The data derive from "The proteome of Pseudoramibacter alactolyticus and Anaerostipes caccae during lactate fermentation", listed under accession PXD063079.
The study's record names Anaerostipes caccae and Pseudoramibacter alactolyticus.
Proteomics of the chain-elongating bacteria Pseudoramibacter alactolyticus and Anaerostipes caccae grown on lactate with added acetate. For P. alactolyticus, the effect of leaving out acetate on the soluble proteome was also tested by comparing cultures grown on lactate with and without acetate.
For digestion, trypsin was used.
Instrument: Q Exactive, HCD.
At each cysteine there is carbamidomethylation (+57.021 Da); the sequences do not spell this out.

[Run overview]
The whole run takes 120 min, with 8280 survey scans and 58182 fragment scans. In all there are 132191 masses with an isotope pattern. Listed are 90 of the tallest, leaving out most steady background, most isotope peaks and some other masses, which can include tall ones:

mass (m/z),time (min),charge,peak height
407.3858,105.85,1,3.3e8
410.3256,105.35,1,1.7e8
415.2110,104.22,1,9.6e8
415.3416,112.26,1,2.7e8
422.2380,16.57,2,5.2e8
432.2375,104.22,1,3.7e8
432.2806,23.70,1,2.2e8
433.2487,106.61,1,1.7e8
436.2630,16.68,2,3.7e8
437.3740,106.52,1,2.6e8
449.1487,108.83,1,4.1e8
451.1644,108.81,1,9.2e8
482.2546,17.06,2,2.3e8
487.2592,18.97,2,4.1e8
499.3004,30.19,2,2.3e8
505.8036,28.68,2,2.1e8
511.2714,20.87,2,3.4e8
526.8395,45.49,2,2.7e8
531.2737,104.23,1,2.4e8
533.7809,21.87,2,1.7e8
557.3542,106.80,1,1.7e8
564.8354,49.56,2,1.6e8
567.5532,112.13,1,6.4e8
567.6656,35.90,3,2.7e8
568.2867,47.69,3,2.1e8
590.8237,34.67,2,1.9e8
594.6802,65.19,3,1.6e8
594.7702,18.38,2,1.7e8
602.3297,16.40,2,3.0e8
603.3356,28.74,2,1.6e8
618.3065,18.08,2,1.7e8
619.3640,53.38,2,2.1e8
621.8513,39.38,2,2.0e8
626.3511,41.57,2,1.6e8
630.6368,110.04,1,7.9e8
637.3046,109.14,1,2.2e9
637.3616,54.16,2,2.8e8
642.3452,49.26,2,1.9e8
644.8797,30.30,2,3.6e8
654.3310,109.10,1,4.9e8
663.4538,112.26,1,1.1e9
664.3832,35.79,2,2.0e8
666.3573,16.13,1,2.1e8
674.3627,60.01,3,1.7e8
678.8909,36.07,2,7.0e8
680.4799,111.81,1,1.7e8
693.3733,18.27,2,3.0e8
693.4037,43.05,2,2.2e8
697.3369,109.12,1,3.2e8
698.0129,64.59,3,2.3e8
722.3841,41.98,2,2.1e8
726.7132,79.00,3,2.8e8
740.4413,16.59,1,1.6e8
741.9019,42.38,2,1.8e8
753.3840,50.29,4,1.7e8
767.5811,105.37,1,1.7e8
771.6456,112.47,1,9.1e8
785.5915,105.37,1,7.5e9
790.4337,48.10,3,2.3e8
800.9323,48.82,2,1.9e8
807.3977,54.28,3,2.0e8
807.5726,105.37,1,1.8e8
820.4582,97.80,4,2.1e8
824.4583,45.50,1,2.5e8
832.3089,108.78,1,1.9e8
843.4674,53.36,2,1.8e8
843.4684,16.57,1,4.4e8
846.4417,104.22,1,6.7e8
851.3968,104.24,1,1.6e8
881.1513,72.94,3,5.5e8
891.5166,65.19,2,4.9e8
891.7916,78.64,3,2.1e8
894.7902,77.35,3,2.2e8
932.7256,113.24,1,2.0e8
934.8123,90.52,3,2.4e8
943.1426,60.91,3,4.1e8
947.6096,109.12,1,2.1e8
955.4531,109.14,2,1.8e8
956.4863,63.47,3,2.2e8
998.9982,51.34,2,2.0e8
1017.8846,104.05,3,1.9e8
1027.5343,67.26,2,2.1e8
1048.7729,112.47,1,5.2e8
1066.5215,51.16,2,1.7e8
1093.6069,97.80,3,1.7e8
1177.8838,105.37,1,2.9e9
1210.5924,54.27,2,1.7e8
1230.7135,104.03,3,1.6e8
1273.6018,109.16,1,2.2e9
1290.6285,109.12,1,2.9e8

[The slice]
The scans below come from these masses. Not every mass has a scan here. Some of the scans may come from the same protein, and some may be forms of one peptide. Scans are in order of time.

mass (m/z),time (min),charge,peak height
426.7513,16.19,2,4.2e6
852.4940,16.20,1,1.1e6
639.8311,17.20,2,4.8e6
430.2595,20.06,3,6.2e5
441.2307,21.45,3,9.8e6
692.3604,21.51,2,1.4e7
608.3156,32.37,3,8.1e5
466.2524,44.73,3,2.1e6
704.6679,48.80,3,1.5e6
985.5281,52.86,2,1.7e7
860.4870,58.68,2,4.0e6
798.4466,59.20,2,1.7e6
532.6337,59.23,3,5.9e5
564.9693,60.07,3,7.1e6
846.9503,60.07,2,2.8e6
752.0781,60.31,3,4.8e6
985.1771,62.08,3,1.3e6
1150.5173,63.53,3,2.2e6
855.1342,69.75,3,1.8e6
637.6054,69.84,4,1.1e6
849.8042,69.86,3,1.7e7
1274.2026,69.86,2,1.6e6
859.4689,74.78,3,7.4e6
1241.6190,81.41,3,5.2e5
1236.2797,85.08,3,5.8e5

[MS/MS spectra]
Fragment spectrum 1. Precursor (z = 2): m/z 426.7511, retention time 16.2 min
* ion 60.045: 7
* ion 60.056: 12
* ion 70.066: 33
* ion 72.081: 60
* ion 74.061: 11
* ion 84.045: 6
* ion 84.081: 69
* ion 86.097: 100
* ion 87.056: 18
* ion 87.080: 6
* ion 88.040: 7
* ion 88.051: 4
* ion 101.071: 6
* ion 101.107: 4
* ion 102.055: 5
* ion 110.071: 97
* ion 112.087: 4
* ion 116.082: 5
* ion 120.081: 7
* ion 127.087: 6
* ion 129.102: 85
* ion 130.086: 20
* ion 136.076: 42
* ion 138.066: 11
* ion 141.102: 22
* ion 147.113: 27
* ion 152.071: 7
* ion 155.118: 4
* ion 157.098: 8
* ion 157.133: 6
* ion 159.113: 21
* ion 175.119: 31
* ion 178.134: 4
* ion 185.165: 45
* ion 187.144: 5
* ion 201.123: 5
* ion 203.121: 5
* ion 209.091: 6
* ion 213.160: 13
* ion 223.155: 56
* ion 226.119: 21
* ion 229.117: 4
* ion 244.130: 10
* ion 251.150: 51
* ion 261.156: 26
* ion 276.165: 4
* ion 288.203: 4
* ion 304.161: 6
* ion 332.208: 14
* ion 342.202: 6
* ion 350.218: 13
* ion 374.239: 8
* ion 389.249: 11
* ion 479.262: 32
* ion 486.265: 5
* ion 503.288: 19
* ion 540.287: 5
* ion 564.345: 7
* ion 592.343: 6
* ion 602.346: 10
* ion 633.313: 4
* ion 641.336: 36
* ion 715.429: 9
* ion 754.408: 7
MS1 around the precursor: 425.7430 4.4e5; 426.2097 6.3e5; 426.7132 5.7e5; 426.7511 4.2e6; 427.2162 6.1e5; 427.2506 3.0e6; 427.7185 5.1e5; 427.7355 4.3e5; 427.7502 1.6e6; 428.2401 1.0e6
What each peak is: 72.081 Imm-V | 84.045 Imm-E-H2O | 84.081 Imm-K-NH3 | 86.097 Imm-L/I | 87.056 Imm-N | 101.107 Imm-K | 102.055 Imm-E | 110.071 Imm-H | 129.102 y1-H2O | 130.086 y1-NH3 | 147.113 y1 | 185.165 LV-CO internal | 201.123 VE-CO internal | 213.160 LV internal | 223.155 a2 | 229.117 VE internal | 244.130 y2-NH3 | 251.150 b2 | 261.156 y2 | 332.208 b3-H2O | 342.202 LVE internal | 350.218 b3 | 374.239 y3 | 479.262 b4 | 503.288 y4 | 592.343 b5 | 602.346 y5 | 715.429 y6
Assignment: HLVEINK
Conf.: very high, 99%
Protein: NAD-dependent protein deacetylase (cobB, E6MGV3)

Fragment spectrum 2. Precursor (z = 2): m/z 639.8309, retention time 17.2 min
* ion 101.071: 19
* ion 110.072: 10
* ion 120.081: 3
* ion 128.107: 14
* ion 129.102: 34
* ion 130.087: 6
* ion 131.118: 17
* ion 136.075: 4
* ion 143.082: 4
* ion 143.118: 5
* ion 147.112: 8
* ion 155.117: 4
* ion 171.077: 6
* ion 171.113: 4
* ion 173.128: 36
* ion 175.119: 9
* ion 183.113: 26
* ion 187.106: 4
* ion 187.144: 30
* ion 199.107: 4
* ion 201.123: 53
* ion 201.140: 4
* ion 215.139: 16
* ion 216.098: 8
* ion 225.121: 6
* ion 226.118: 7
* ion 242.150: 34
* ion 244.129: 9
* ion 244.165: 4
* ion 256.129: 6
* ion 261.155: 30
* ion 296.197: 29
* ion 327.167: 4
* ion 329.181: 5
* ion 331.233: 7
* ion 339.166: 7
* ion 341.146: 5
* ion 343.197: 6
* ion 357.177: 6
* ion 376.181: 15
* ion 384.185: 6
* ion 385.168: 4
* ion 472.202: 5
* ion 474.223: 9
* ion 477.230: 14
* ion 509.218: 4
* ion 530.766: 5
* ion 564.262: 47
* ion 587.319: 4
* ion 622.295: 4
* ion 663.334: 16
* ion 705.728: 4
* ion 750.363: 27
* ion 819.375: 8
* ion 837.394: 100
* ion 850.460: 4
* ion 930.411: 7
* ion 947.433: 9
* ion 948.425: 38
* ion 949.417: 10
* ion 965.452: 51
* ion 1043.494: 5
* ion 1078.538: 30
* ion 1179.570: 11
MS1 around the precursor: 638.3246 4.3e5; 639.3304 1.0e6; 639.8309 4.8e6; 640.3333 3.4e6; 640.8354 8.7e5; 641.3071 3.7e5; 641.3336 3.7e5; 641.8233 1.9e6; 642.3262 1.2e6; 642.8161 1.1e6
What each peak is: 101.071 Imm-Q | 129.102 y1-H2O | 130.087 y1-NH3 | 147.112 y1 | 173.128 a2 | 183.113 b2-H2O | 187.106 SV internal | 187.144 TI-CO internal | 201.123 b2 | 215.139 TI internal | 216.098 QS internal | 242.150 IQ internal | 244.129 y2-NH3 | 261.155 y2 | 296.197 b3-H2O | 329.181 IQS internal | 343.197 TIQ internal | 376.181 y3 | 474.223 y9-H2O 2+ | 477.230 y4 | 530.766 y10-H2O 2+ | 564.262 y5 | 663.334 y6 | 750.363 y7 | 837.394 y8 | 947.433 y9-H2O | 948.425 y9-NH3 | 965.452 y9 | 1078.538 y10
Assignment: VTIQSSVSTDNK
Conf.: very high, 99%
Protein: Metallo-beta-lactamase domain protein (HMP0721_1531, E6MHP6)

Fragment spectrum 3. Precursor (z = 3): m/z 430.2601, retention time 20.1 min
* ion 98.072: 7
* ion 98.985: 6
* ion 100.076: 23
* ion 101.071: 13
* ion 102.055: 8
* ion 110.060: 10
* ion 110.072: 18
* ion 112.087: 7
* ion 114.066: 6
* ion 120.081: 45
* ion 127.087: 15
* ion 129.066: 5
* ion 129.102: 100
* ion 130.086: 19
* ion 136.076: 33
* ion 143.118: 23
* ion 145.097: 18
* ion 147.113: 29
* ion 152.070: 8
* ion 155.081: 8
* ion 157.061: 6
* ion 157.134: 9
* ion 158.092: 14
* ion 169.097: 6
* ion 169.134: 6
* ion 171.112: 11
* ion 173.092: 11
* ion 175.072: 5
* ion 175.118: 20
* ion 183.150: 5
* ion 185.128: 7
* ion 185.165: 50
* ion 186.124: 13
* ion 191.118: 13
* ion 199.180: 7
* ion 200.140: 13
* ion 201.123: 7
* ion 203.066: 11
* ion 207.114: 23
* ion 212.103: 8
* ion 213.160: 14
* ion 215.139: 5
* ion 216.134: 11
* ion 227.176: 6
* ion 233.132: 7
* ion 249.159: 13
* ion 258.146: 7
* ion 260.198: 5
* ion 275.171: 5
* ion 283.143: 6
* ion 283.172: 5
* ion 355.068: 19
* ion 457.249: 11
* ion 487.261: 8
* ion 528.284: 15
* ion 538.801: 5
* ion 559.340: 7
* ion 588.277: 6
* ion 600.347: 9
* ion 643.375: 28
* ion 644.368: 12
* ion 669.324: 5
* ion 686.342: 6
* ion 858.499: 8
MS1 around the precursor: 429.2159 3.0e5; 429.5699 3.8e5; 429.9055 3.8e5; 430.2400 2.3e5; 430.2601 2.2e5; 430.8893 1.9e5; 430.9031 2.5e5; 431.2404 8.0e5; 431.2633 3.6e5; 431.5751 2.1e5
What each peak is: 101.071 Imm-Q | 120.081 Imm-F | 129.102 y1-H2O | 130.086 y1-NH3 | 147.113 y1 | 185.165 a2 | 213.160 b2 | 258.146 y2-NH3 | 275.171 y2 | 538.801 y10 2+ | 643.375 y6 | 858.499 y8
Assignment: VLAFSKPVATQK
Conf.: moderate, 80%
Not ruled out: none of these - very low, 20%
Protein: Alcohol dehydrogenase, iron-dependent (HMP0721_2276, E6MJU1), if the peptide is right

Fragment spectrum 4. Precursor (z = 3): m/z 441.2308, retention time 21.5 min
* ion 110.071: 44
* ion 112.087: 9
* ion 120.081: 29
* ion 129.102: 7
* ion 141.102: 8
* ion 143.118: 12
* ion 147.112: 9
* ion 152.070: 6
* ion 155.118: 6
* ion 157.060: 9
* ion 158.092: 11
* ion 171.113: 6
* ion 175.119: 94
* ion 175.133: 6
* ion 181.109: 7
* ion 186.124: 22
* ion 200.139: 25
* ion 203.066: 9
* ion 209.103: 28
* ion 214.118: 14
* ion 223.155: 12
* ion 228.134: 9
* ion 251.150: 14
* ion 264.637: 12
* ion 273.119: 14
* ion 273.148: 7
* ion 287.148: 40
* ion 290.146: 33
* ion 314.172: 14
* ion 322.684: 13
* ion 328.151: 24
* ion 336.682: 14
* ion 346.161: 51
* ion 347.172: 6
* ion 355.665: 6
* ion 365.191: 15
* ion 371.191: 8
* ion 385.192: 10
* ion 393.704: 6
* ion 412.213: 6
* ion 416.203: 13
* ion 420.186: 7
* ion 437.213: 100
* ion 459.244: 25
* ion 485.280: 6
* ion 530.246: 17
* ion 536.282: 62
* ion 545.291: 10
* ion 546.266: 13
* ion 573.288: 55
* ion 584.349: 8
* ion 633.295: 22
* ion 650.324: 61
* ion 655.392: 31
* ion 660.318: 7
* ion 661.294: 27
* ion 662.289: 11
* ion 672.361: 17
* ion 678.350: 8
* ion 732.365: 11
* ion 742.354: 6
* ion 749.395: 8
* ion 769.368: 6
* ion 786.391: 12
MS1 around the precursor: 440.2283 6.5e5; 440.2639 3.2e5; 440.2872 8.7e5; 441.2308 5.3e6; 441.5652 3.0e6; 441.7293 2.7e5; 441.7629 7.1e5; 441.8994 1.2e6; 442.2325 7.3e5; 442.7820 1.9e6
What each peak is: 112.087 Imm-R-NH3 | 120.081 Imm-F | 143.118 a1 | 158.092 y1-NH3 | 175.119 y1 | 273.119 y2-NH3 | 290.146 y2 | 336.682 b6 2+ | 385.192 b7-NH3 2+ | 393.704 b7 2+ | 536.282 y4 | 633.295 y5-NH3 | 650.324 y5 | 672.361 b6 | 769.368 b7-NH3
Assignment: K[Acetyl]VSSDLNFVDR
Conf.: very low, 35%
Not ruled out: [Acetyl]-KVSSDLNFVDR - very low, 20%; none of these - low, 45%
Protein: Isoleucine--tRNA ligase (ileS, B0MI19, Anaerostipes caccae), if the peptide is right

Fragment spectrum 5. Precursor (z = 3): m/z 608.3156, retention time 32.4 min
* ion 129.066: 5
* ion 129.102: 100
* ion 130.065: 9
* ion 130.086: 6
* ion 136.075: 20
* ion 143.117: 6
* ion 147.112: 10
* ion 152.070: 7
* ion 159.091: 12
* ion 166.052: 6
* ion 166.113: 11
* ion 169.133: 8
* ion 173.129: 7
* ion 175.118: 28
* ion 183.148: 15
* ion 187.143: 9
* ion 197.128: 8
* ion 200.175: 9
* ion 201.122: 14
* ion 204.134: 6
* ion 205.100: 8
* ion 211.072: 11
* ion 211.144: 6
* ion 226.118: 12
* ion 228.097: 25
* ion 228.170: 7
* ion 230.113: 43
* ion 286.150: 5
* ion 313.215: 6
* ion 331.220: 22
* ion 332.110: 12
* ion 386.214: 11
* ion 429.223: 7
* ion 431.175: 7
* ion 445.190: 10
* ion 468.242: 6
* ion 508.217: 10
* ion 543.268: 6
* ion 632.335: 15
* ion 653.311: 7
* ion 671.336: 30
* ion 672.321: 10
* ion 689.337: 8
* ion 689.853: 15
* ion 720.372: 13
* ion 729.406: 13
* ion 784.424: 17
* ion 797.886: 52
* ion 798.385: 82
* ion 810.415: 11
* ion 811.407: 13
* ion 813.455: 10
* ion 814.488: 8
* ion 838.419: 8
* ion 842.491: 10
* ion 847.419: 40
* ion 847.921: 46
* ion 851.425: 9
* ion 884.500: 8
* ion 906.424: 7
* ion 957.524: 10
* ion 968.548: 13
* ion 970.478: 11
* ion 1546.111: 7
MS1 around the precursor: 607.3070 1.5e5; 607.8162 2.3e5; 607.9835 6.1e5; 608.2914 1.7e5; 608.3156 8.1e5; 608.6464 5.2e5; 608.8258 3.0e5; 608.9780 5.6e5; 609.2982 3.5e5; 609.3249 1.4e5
What each peak is: 136.075 Imm-Y | 159.091 Imm-W | 166.113 y2 2+ | 175.118 y1 | 200.175 a2 | 211.144 b2-NH3 | 228.170 b2 | 331.220 y2 | 332.110 TDD internal | 429.223 y3-NH3 | 431.175 VTDD internal | 445.190 TDDL internal | 543.268 y4-NH3 | 632.335 y10 2+ | 689.853 y11 2+ | 797.886 y13 2+ | 798.385 y13 2+ iso1 | 838.419 y14-H2O 2+ | 847.419 y14 2+ | 847.921 y14 2+ iso1 | 970.478 y8-NH3
Assignment: KVTDDLYWIGANDRR at M+1
Conf.: high, 90%
Protein: Metallo-beta-lactamase domain protein (HMP0721_1531, E6MHP6)

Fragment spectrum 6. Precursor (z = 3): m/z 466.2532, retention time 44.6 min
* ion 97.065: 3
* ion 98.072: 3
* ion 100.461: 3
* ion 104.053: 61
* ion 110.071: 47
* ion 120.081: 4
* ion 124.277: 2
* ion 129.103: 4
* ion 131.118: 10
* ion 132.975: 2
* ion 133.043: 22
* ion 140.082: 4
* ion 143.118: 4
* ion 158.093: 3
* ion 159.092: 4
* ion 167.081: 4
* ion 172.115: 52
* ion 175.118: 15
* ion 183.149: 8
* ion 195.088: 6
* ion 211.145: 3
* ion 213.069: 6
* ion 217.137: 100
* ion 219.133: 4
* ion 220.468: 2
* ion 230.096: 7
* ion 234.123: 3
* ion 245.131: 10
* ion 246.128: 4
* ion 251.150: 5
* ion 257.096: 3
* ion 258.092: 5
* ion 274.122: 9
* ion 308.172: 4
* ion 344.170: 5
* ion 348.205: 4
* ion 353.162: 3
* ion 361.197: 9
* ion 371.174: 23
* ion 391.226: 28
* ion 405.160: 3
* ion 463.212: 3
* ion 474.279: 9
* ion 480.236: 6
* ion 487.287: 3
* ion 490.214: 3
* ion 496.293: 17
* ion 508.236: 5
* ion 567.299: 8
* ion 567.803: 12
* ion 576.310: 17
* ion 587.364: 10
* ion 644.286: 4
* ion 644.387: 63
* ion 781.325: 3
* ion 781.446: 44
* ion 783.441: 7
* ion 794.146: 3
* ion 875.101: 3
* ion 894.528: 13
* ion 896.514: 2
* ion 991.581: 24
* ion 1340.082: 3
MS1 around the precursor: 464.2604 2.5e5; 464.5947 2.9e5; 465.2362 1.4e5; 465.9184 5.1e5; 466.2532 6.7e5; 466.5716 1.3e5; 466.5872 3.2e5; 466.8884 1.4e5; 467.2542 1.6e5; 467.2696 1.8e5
What each peak is: 104.053 Imm-M | 110.071 Imm-H | 133.043 Imm-C(cam) | 158.093 y1-NH3 | 159.092 Imm-W | 175.118 y1 | 183.149 PL-CO internal | 195.088 HG internal | 211.145 PL internal | 217.137 a2 | 245.131 b2 | 246.128 IC-CO internal | 251.150 LH internal | 274.122 IC internal | 308.172 LHG internal | 344.170 y2-NH3 | 348.205 PLH internal | 361.197 y2 | 371.174 ICP internal | 391.226 y6 2+ | 405.160 b3 | 474.279 y3 | 496.293 y8 2+ | 576.310 y9 2+ | 587.364 y4 | 644.387 y5 | 781.446 y6 | 894.528 y7 | 991.581 y8
Assignment: MICPLHGLIWR at M+1
Conf.: very high, 99%
Protein: Metallo-beta-lactamase domain protein (HMP0721_1531, E6MHP6)

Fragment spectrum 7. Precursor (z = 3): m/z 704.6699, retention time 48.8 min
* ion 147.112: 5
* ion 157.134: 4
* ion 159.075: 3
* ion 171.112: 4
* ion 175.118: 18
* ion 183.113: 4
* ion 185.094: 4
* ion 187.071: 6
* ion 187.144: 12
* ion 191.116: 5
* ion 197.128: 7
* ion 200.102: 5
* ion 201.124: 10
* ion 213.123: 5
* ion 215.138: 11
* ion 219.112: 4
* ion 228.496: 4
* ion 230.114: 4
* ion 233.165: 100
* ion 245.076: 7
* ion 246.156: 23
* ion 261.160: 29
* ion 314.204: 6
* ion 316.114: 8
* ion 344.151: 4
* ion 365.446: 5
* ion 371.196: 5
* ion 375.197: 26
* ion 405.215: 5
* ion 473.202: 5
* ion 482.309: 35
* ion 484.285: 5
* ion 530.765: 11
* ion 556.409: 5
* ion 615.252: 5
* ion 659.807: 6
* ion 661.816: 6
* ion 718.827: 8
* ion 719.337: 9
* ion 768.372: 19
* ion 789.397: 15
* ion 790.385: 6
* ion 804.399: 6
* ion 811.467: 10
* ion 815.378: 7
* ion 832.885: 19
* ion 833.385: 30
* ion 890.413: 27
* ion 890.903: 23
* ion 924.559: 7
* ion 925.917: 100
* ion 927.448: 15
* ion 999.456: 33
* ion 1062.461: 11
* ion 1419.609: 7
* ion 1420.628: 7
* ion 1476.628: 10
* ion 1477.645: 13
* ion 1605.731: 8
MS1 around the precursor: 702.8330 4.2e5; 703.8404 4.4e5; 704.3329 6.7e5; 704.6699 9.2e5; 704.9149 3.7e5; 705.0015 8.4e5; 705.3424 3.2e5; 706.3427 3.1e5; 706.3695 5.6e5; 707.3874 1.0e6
What each peak is: 159.075 AD-CO internal | 175.118 y1 | 187.071 AD internal | 191.116 FA-CO internal | 219.112 FA internal | 233.165 a2 | 245.076 DE internal | 246.156 y2 | 261.160 b2 | 316.114 ADE internal | 375.197 y3 | 473.202 y4-NH3 | 530.765 y8 2+ | 661.816 b11 2+ | 718.827 y11 2+ | 768.372 y12 2+ | 789.397 y6 | 832.885 y13 2+ | 833.385 y13 2+ iso1 | 890.413 y14 2+ | 925.917 y15 2+ | 999.456 y16 2+ | 1419.609 y11-NH3
Assignment: LFADEVNFDRDWIDEAR at M+1
Conf.: very high, 99%
Protein: Metallo-beta-lactamase domain protein (HMP0721_1531, E6MHP6)

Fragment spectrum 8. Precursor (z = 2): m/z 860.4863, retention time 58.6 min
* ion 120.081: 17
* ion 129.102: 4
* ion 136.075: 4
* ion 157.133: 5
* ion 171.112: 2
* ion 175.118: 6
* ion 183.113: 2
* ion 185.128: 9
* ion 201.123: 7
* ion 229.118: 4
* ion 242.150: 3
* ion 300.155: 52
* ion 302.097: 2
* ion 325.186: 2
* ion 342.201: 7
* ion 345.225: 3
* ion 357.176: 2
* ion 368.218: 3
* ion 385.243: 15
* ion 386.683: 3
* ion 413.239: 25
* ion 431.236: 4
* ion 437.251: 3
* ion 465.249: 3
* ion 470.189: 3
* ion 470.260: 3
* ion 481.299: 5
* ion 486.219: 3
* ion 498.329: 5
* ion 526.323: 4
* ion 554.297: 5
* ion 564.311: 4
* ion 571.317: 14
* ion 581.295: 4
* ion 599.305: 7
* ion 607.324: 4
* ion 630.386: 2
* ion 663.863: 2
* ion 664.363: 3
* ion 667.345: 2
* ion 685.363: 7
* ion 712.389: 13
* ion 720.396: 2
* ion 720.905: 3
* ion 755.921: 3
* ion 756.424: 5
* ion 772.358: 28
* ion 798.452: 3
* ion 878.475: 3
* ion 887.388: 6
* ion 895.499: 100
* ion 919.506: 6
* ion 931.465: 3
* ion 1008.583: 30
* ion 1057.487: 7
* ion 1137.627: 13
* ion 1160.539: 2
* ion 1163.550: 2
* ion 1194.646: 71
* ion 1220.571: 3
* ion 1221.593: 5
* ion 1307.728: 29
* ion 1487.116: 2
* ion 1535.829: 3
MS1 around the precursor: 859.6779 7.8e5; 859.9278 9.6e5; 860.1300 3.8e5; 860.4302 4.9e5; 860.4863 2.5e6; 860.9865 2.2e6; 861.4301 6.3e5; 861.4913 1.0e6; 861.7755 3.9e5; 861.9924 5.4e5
What each peak is: 157.133 a2 | 171.112 LG internal | 175.118 y1 | 185.128 b2 | 201.123 LD-CO internal | 229.118 LD internal | 300.155 b3 | 325.186 PIN internal | 342.201 LDI internal | 345.225 y3 | 385.243 a4 | 413.239 b4 | 498.329 a5 | 526.323 b5 | 554.297 y5-NH3 | 571.317 y5 | 667.345 y6-H2O | 685.363 y6 | 712.389 b7 | 798.452 y7 | 878.475 y8-NH3 | 895.499 y8 | 1008.583 y9 | 1137.627 y10 | 1194.646 y11 | 1307.728 y12 | 1535.829 y14
Assignment: ALDILGELPINPEVAR
Conf.: very high, 99%
Protein: Iron-sulfur cluster carrier protein (HMP0721_0809, E6MFP8)

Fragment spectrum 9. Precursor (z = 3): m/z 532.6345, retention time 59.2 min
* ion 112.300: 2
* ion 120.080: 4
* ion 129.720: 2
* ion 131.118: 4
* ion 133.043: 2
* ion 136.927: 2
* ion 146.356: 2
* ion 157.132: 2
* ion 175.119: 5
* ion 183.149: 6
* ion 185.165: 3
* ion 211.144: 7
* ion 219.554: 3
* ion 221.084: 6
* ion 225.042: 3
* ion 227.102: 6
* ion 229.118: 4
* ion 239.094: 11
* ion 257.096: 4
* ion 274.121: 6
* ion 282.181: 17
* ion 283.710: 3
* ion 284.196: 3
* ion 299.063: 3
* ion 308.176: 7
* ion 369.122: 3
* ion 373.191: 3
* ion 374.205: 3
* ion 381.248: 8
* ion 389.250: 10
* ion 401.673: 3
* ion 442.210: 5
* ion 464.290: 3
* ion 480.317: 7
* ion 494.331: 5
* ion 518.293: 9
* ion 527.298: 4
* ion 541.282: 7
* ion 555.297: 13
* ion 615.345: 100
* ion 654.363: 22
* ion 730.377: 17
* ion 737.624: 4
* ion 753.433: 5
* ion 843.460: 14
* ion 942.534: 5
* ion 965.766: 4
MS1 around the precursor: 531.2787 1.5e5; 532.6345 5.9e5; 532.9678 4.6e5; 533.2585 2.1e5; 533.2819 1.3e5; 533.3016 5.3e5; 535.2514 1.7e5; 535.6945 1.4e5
What each peak is: 133.043 Imm-C(cam) | 175.119 y1 | 183.149 PL-CO internal | 211.144 PL internal | 227.102 PE internal | 229.118 LD internal | 274.121 b2 | 282.181 PLA internal | 284.196 LAV internal | 308.176 y5 2+ | 381.248 PLAV internal | 389.250 y3 | 442.210 CPLA internal | 480.317 PLAVV internal | 518.293 y4 | 527.298 a5 | 555.297 b5 | 615.345 y5 | 654.363 b6 | 730.377 y6 | 753.433 b7 | 843.460 y7 | 942.534 y8
Assignment: LCPLAVVLDPELTR
Conf.: very high, 99%
Protein: Alcohol dehydrogenase, iron-dependent (HMP0721_2276, E6MJU1)

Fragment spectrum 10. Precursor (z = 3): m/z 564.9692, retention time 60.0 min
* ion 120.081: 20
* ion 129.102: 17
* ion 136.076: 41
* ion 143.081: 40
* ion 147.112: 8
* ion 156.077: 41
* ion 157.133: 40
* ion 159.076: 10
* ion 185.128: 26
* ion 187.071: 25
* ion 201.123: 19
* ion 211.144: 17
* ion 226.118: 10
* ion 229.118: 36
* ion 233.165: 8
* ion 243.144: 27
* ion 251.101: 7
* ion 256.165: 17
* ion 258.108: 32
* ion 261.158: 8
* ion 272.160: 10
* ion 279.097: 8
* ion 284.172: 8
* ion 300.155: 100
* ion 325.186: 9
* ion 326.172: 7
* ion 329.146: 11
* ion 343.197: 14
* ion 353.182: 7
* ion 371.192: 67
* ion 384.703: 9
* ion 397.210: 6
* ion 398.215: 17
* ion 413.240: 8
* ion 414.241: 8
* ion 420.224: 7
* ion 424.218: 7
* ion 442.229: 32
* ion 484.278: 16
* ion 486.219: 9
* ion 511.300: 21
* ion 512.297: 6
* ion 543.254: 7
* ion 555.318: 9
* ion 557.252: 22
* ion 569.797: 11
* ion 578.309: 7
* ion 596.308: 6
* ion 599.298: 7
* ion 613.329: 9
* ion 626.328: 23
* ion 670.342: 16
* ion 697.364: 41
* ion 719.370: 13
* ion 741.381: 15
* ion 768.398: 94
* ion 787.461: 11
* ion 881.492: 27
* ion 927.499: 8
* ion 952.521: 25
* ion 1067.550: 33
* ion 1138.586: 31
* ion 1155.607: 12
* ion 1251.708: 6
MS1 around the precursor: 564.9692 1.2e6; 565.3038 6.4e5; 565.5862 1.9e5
What each peak is: 143.081 b2 | 156.077 y1 | 157.133 AL-CO internal | 159.076 DA-CO internal | 185.128 AL internal | 187.071 DA internal | 201.123 LD-CO internal | 229.118 LD internal | 243.144 NK internal | 256.165 b3 | 258.108 ADA internal | 284.172 y2 | 300.155 ALD internal | 343.197 a4 | 353.182 b4-H2O | 371.192 b4 | 384.703 y7 2+ | 398.215 y3 | 413.240 LDAL internal | 424.218 b5-H2O | 442.229 b5 | 511.300 y4 | 555.318 b6 | 569.797 y11 2+ | 626.328 y5 | 697.364 y6 | 719.370 y14 2+ | 741.381 b8 | 768.398 y7 | 881.492 y8 | 952.521 y9 | 1067.550 y10 | 1138.586 y11
Assignment: AALDALADAIAADINKH
Conf.: very high, 99%
Protein: Metallo-beta-lactamase domain protein (HMP0721_1531, E6MHP6)

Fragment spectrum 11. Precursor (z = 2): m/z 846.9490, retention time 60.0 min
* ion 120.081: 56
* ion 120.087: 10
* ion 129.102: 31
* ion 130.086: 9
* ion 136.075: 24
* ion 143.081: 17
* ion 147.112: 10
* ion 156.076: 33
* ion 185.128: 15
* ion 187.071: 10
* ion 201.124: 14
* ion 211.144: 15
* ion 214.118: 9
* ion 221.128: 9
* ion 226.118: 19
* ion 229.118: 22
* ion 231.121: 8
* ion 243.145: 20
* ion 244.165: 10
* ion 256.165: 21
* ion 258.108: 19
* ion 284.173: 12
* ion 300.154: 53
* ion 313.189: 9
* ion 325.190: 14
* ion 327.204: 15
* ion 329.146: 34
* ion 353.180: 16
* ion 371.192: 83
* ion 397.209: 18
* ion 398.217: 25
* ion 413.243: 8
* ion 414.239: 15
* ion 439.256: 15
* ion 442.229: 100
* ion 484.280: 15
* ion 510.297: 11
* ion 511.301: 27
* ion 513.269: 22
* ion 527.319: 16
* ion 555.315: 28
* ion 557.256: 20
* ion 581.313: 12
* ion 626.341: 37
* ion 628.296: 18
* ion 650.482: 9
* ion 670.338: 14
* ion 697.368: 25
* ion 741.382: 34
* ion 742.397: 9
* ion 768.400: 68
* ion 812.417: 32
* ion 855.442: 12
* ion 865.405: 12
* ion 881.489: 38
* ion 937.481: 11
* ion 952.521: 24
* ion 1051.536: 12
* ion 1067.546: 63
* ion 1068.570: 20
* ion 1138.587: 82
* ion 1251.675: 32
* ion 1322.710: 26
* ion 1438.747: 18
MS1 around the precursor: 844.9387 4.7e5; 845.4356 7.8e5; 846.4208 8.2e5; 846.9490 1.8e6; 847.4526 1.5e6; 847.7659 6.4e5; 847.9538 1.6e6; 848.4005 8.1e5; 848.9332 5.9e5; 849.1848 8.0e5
The same neutral mass as scan 10, at another charge and at about the same time. The peaks in common include that scan's y3, y4, y6, y7, y8, y9, y10 and y11.
What each peak is: 143.081 b2 | 156.076 y1 | 185.128 AL internal | 187.071 DA internal | 201.124 LD-CO internal | 229.118 LD internal | 243.145 NK internal | 256.165 b3 | 258.108 ADA internal | 284.173 y2 | 300.154 ALD internal | 327.204 AIAA internal | 353.180 b4-H2O | 371.192 b4 | 398.217 y3 | 413.243 LDAL internal | 442.229 b5 | 511.301 y4 | 527.319 a6 | 555.315 b6 | 626.341 b7 | 697.368 y6 | 741.382 b8 | 768.400 y7 | 812.417 b9 | 881.489 y8 | 952.521 y9 | 1067.546 y10 | 1138.587 y11 | 1251.675 y12 | 1322.710 y13
Assignment: AALDALADAIAADINKH
Conf.: very high, 99%
Protein: Metallo-beta-lactamase domain protein (HMP0721_1531, E6MHP6)

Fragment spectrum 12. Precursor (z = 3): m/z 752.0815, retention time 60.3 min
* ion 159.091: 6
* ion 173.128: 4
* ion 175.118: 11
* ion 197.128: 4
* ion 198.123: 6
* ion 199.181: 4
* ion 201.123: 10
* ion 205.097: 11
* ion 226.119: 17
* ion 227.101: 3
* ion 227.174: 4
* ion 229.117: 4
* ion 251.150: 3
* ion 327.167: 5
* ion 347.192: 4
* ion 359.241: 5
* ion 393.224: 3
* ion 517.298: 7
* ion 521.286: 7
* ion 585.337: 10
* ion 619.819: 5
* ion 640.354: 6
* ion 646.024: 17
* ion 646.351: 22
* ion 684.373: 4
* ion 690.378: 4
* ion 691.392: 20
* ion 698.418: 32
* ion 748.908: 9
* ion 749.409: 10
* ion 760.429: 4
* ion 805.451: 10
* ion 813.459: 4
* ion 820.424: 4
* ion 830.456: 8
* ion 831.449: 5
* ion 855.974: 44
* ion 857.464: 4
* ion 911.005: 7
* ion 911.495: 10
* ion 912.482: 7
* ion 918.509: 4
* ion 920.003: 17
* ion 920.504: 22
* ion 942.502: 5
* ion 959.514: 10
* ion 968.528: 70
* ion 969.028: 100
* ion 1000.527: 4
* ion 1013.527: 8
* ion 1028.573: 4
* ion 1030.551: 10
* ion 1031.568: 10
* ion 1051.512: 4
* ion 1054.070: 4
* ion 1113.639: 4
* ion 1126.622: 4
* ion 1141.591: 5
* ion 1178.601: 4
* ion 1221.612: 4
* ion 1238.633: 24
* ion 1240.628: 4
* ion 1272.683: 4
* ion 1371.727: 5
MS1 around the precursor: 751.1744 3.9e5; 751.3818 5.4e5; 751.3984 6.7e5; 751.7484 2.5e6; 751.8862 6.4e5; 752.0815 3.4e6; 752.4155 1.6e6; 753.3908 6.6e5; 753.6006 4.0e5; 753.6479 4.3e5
What each peak is: 175.118 y1 | 198.123 PQ-CO internal | 201.123 LD-CO internal | 205.097 b2 | 226.119 PQ internal | 227.101 PE internal | 229.117 LD internal | 327.167 PQT internal | 359.241 y3 | 521.286 y9 2+ | 585.337 y5 | 646.024 y17 3+ | 691.392 y12 2+ | 698.418 y6 | 748.908 y13 2+ | 749.409 y13 2+ iso1 | 805.451 y14 2+ | 813.459 y7 | 855.974 y15 2+ | 911.005 y16-H2O 2+ | 911.495 y16-NH3 2+ | 920.003 y16 2+ | 920.504 y16 2+ iso1 | 942.502 y8 | 959.514 y17-H2O 2+ | 968.528 y17 2+ | 969.028 y17 2+ iso1
Assignment: FGIPQTLDALRVEDIPELAR at M+1
Conf.: very high, 99%
Protein: Alcohol dehydrogenase, iron-dependent (HMP0721_2276, E6MJU1)

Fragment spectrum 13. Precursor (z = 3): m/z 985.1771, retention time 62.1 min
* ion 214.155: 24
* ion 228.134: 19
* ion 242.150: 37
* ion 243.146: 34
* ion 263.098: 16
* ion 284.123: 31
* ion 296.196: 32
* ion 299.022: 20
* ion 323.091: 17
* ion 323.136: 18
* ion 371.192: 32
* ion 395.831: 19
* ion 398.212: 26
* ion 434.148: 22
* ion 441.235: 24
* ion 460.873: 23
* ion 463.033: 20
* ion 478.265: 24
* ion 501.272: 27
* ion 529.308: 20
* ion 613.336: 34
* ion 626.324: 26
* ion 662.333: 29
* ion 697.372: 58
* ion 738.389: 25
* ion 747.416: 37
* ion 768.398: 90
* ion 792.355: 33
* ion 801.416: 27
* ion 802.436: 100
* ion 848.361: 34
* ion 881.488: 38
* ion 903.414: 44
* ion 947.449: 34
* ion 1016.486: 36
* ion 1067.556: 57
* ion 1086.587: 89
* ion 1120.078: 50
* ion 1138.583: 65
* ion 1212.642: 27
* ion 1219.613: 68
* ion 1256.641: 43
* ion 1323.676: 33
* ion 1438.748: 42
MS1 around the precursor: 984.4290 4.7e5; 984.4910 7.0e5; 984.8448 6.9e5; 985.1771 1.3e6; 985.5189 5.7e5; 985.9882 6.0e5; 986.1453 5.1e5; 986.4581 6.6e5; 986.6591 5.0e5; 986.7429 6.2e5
Relative to scan 10, the neutral mass is about 1260.62 Da heavier. Recurring here: that scan's y3, y5, y6, y7, y8, y10 and y11.
What each peak is: 296.196 b3-H2O | 371.192 AALD internal | 398.212 y3 | 529.308 b5 | 626.324 y5 | 697.372 y6 | 768.398 y7 | 802.436 b8 | 881.488 y8 | 1067.556 y10 | 1120.078 y22 2+ | 1138.583 y11 | 1256.641 y25 2+
Assignment: VTIQSSVSTDN[Deamidated]KAALDALADAIAADINKH
Conf.: high, 90%
Protein: Metallo-beta-lactamase domain protein (HMP0721_1531, E6MHP6)

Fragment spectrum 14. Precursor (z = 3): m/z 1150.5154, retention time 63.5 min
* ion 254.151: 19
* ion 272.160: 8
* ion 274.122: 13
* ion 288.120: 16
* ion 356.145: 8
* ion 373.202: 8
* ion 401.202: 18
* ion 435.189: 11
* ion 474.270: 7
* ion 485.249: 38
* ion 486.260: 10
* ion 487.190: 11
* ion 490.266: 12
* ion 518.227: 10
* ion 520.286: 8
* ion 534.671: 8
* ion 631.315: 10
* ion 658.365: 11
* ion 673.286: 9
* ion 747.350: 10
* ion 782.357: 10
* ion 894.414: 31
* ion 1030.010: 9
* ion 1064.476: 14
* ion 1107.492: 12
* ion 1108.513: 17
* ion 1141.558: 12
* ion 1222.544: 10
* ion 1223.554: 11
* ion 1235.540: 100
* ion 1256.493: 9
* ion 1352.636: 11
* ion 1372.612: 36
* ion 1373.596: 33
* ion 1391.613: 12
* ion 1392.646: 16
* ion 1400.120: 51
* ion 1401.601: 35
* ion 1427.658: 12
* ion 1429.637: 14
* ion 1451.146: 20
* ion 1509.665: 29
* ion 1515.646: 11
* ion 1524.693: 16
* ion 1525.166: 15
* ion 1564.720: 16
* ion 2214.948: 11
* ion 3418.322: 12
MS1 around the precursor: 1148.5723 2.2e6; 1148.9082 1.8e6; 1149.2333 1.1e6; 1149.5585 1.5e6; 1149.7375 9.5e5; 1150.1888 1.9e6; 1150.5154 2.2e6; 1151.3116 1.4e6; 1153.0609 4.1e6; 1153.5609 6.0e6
What each peak is: 254.151 b3-H2O | 272.160 b3 | 288.120 SAE internal | 356.145 PEE internal | 401.202 b4 | 435.189 SAEF internal | 485.249 y3 | 631.315 b6-H2O | 673.286 PEEMVS internal | 747.350 y5 | 894.414 y6 | 1107.492 y17 2+ | 1222.544 y19 2+ | 1235.540 y9 | 1372.612 y10 | 1391.613 y22-NH3 2+ | 1400.120 y22 2+ | 1509.665 y11 | 1515.646 y24-NH3 2+
Assignment: LSAEFTPEEMVSHSFFVHHPEDFFDFYR at M+2
Conf.: high, 90%
Protein: NAD-dependent protein deacetylase (cobB, E6MGV3)

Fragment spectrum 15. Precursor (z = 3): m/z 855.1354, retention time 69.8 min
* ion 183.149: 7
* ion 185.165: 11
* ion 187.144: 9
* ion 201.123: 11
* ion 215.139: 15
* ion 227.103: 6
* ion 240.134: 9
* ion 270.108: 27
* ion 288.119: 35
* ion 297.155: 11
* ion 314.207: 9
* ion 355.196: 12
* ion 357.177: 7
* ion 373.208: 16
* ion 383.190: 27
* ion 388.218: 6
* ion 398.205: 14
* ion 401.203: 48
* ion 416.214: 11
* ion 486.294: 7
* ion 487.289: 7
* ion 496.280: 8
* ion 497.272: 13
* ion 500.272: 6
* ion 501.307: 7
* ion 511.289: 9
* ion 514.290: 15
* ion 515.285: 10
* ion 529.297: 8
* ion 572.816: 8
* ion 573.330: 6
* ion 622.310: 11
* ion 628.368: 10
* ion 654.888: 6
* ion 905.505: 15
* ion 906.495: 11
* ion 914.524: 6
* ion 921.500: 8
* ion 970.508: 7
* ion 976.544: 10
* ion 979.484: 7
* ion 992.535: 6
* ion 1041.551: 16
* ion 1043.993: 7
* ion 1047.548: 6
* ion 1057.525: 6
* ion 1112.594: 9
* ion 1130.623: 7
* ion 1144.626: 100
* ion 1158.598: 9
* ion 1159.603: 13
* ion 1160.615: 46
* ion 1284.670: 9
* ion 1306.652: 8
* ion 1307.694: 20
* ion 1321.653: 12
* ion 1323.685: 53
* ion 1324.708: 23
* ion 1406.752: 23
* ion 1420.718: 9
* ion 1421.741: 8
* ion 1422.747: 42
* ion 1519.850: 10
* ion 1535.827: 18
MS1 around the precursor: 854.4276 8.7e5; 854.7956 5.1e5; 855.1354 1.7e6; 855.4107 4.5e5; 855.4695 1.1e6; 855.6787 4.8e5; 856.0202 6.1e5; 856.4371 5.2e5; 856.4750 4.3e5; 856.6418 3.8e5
What each peak is: -
Assignment: unassigned

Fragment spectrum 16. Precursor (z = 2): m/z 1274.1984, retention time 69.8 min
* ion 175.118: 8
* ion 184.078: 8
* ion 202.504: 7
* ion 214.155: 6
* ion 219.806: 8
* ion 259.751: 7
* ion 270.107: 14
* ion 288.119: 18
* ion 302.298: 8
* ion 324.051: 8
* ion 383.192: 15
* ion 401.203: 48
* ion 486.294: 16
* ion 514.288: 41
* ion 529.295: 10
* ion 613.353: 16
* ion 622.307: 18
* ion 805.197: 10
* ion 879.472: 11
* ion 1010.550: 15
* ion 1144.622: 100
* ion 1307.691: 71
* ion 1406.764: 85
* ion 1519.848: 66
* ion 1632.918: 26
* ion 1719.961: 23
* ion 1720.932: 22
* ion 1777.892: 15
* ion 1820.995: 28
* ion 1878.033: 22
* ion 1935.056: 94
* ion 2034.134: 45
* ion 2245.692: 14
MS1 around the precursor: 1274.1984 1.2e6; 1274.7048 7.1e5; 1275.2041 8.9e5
What each peak is: 175.118 y1 | 270.107 b3-H2O | 288.119 b3 | 383.192 b4-H2O | 401.203 b4 | 486.294 a5 | 514.288 b5 | 613.353 b6 | 622.307 y4 | 1010.550 b11-H2O | 1144.622 y10 | 1307.691 y11 | 1406.764 y12 | 1519.848 y13 | 1632.918 y14 | 1719.961 y15 | 1820.995 y16 | 1878.033 y17 | 1935.056 y18 | 2034.134 y19
Assignment: ADTLIVGGTSLIVYPAAGLIHYFR
Conf.: very high, 99%
Protein: NAD-dependent protein deacetylase (cobB, E6MGV3)

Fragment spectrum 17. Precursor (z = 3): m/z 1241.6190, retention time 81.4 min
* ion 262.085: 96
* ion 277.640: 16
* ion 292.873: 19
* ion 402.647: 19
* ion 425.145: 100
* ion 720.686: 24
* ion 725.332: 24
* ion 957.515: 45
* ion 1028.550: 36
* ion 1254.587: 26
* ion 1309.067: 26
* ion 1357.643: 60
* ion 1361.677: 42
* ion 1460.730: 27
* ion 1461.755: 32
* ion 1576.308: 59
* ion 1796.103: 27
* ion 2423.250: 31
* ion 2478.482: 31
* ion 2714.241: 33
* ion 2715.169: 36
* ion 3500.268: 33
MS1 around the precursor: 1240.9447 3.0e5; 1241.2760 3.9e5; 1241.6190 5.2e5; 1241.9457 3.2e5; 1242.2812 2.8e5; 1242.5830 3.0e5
What each peak is: 262.085 b2 | 425.145 b3 | 957.515 y8 | 1028.550 y9 | 1357.643 y24 2+ | 1361.677 y12 | 1460.730 y13 | 2714.241 y24
Assignment: NM[Oxidation]YFPLLIPESMLQ[Deamidated]TEAEHVEGFAPEVAWVTR at M+1
Conf.: low, 45%
Not ruled out: NM[Oxidation]YFPLLIPESMLQTEAEHVEGFAPEVAWVTR at M+2 - very low, 15%; none of these - low, 40%
Protein: Proline--tRNA ligase (proS, E6MHS6), if the peptide is right

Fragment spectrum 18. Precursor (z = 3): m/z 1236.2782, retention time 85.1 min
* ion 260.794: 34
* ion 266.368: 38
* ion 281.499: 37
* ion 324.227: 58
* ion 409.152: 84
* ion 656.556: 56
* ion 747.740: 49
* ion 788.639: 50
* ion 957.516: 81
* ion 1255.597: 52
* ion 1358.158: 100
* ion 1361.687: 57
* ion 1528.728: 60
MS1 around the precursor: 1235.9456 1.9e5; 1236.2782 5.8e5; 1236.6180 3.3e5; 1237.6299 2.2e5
What each peak is: 324.227 PLL internal | 409.152 b3 | 957.516 y8 | 1361.687 y12 | 1528.728 b27-NH3 2+
Assignment: NMYFPLLIPESMLQTEAEHVEGFAPEVAWVTR at M+2
Conf.: low, 60%
Not ruled out: none of these - low, 40%
Protein: Proline--tRNA ligase (proS, E6MHS6), if the peptide is right

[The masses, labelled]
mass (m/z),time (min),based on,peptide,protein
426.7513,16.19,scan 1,HLVEINK,cobB
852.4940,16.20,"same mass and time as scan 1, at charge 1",HLVEINK,cobB
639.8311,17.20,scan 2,VTIQSSVSTDNK,Metallo-beta-lactamase domain protein (E6MHP6)
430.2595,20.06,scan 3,VLAFSKPVATQK (uncertain),"Alcohol dehydrogenase, iron-dependent (E6MJU1), if the peptide is right"
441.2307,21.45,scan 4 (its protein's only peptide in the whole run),K[Acetyl]VSSDLNFVDR (only a guess),"ileS, if the peptide is right (rests on one peptide)"
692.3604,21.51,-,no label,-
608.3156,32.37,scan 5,KVTDDLYWIGANDRR at M+1,Metallo-beta-lactamase domain protein (E6MHP6)
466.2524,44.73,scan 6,MICPLHGLIWR at M+1,Metallo-beta-lactamase domain protein (E6MHP6)
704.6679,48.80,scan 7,LFADEVNFDRDWIDEAR at M+1,Metallo-beta-lactamase domain protein (E6MHP6)
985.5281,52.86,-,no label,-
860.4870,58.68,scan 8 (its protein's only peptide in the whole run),ALDILGELPINPEVAR,Iron-sulfur cluster carrier protein (E6MFP8) (rests on one peptide)
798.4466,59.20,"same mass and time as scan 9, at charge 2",LCPLAVVLDPELTR,"Alcohol dehydrogenase, iron-dependent (E6MJU1)"
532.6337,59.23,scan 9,LCPLAVVLDPELTR,"Alcohol dehydrogenase, iron-dependent (E6MJU1)"
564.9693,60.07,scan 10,AALDALADAIAADINKH,Metallo-beta-lactamase domain protein (E6MHP6)
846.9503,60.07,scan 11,AALDALADAIAADINKH,Metallo-beta-lactamase domain protein (E6MHP6)
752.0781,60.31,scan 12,FGIPQTLDALRVEDIPELAR at M+1,"Alcohol dehydrogenase, iron-dependent (E6MJU1)"
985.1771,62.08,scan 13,VTIQSSVSTDN[Deamidated]KAALDALADAIAADINKH,Metallo-beta-lactamase domain protein (E6MHP6)
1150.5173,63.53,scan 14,LSAEFTPEEMVSHSFFVHHPEDFFDFYR at M+2,cobB
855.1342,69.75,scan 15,no label,-
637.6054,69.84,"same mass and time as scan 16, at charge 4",ADTLIVGGTSLIVYPAAGLIHYFR,cobB
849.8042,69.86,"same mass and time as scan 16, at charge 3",ADTLIVGGTSLIVYPAAGLIHYFR,cobB
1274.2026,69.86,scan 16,ADTLIVGGTSLIVYPAAGLIHYFR,cobB
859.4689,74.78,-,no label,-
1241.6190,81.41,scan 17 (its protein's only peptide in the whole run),NM[Oxidation]YFPLLIPESMLQ[Deamidated]TEAEHVEGFAPEVAWVTR at M+1 (only a guess),"proS, if the peptide is right (rests on one peptide)"
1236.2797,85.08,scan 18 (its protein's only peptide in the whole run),NMYFPLLIPESMLQTEAEHVEGFAPEVAWVTR at M+2 (uncertain),"proS, if the peptide is right (rests on one peptide)"

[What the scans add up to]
- Scans 1, 14 and 16: 3 peptides of NAD-dependent protein deacetylase (cobB, E6MGV3). These scans cover residues 46-73, 185-208 and 211-217 of its 245 residues.
- Scans 2, 5, 6, 7, 10, 11 and 13: 6 peptides of Metallo-beta-lactamase domain protein (HMP0721_1531, E6MHP6). These scans cover residues 36-50, 208-224, 252-262 and 403-431 of its 431 residues.
- Scans 9 and 12: 2 peptides of Alcohol dehydrogenase, iron-dependent (HMP0721_2276, E6MJU1). These scans cover residues 185-198 and 351-370 of its 407 residues. Scan 3 may belong here too.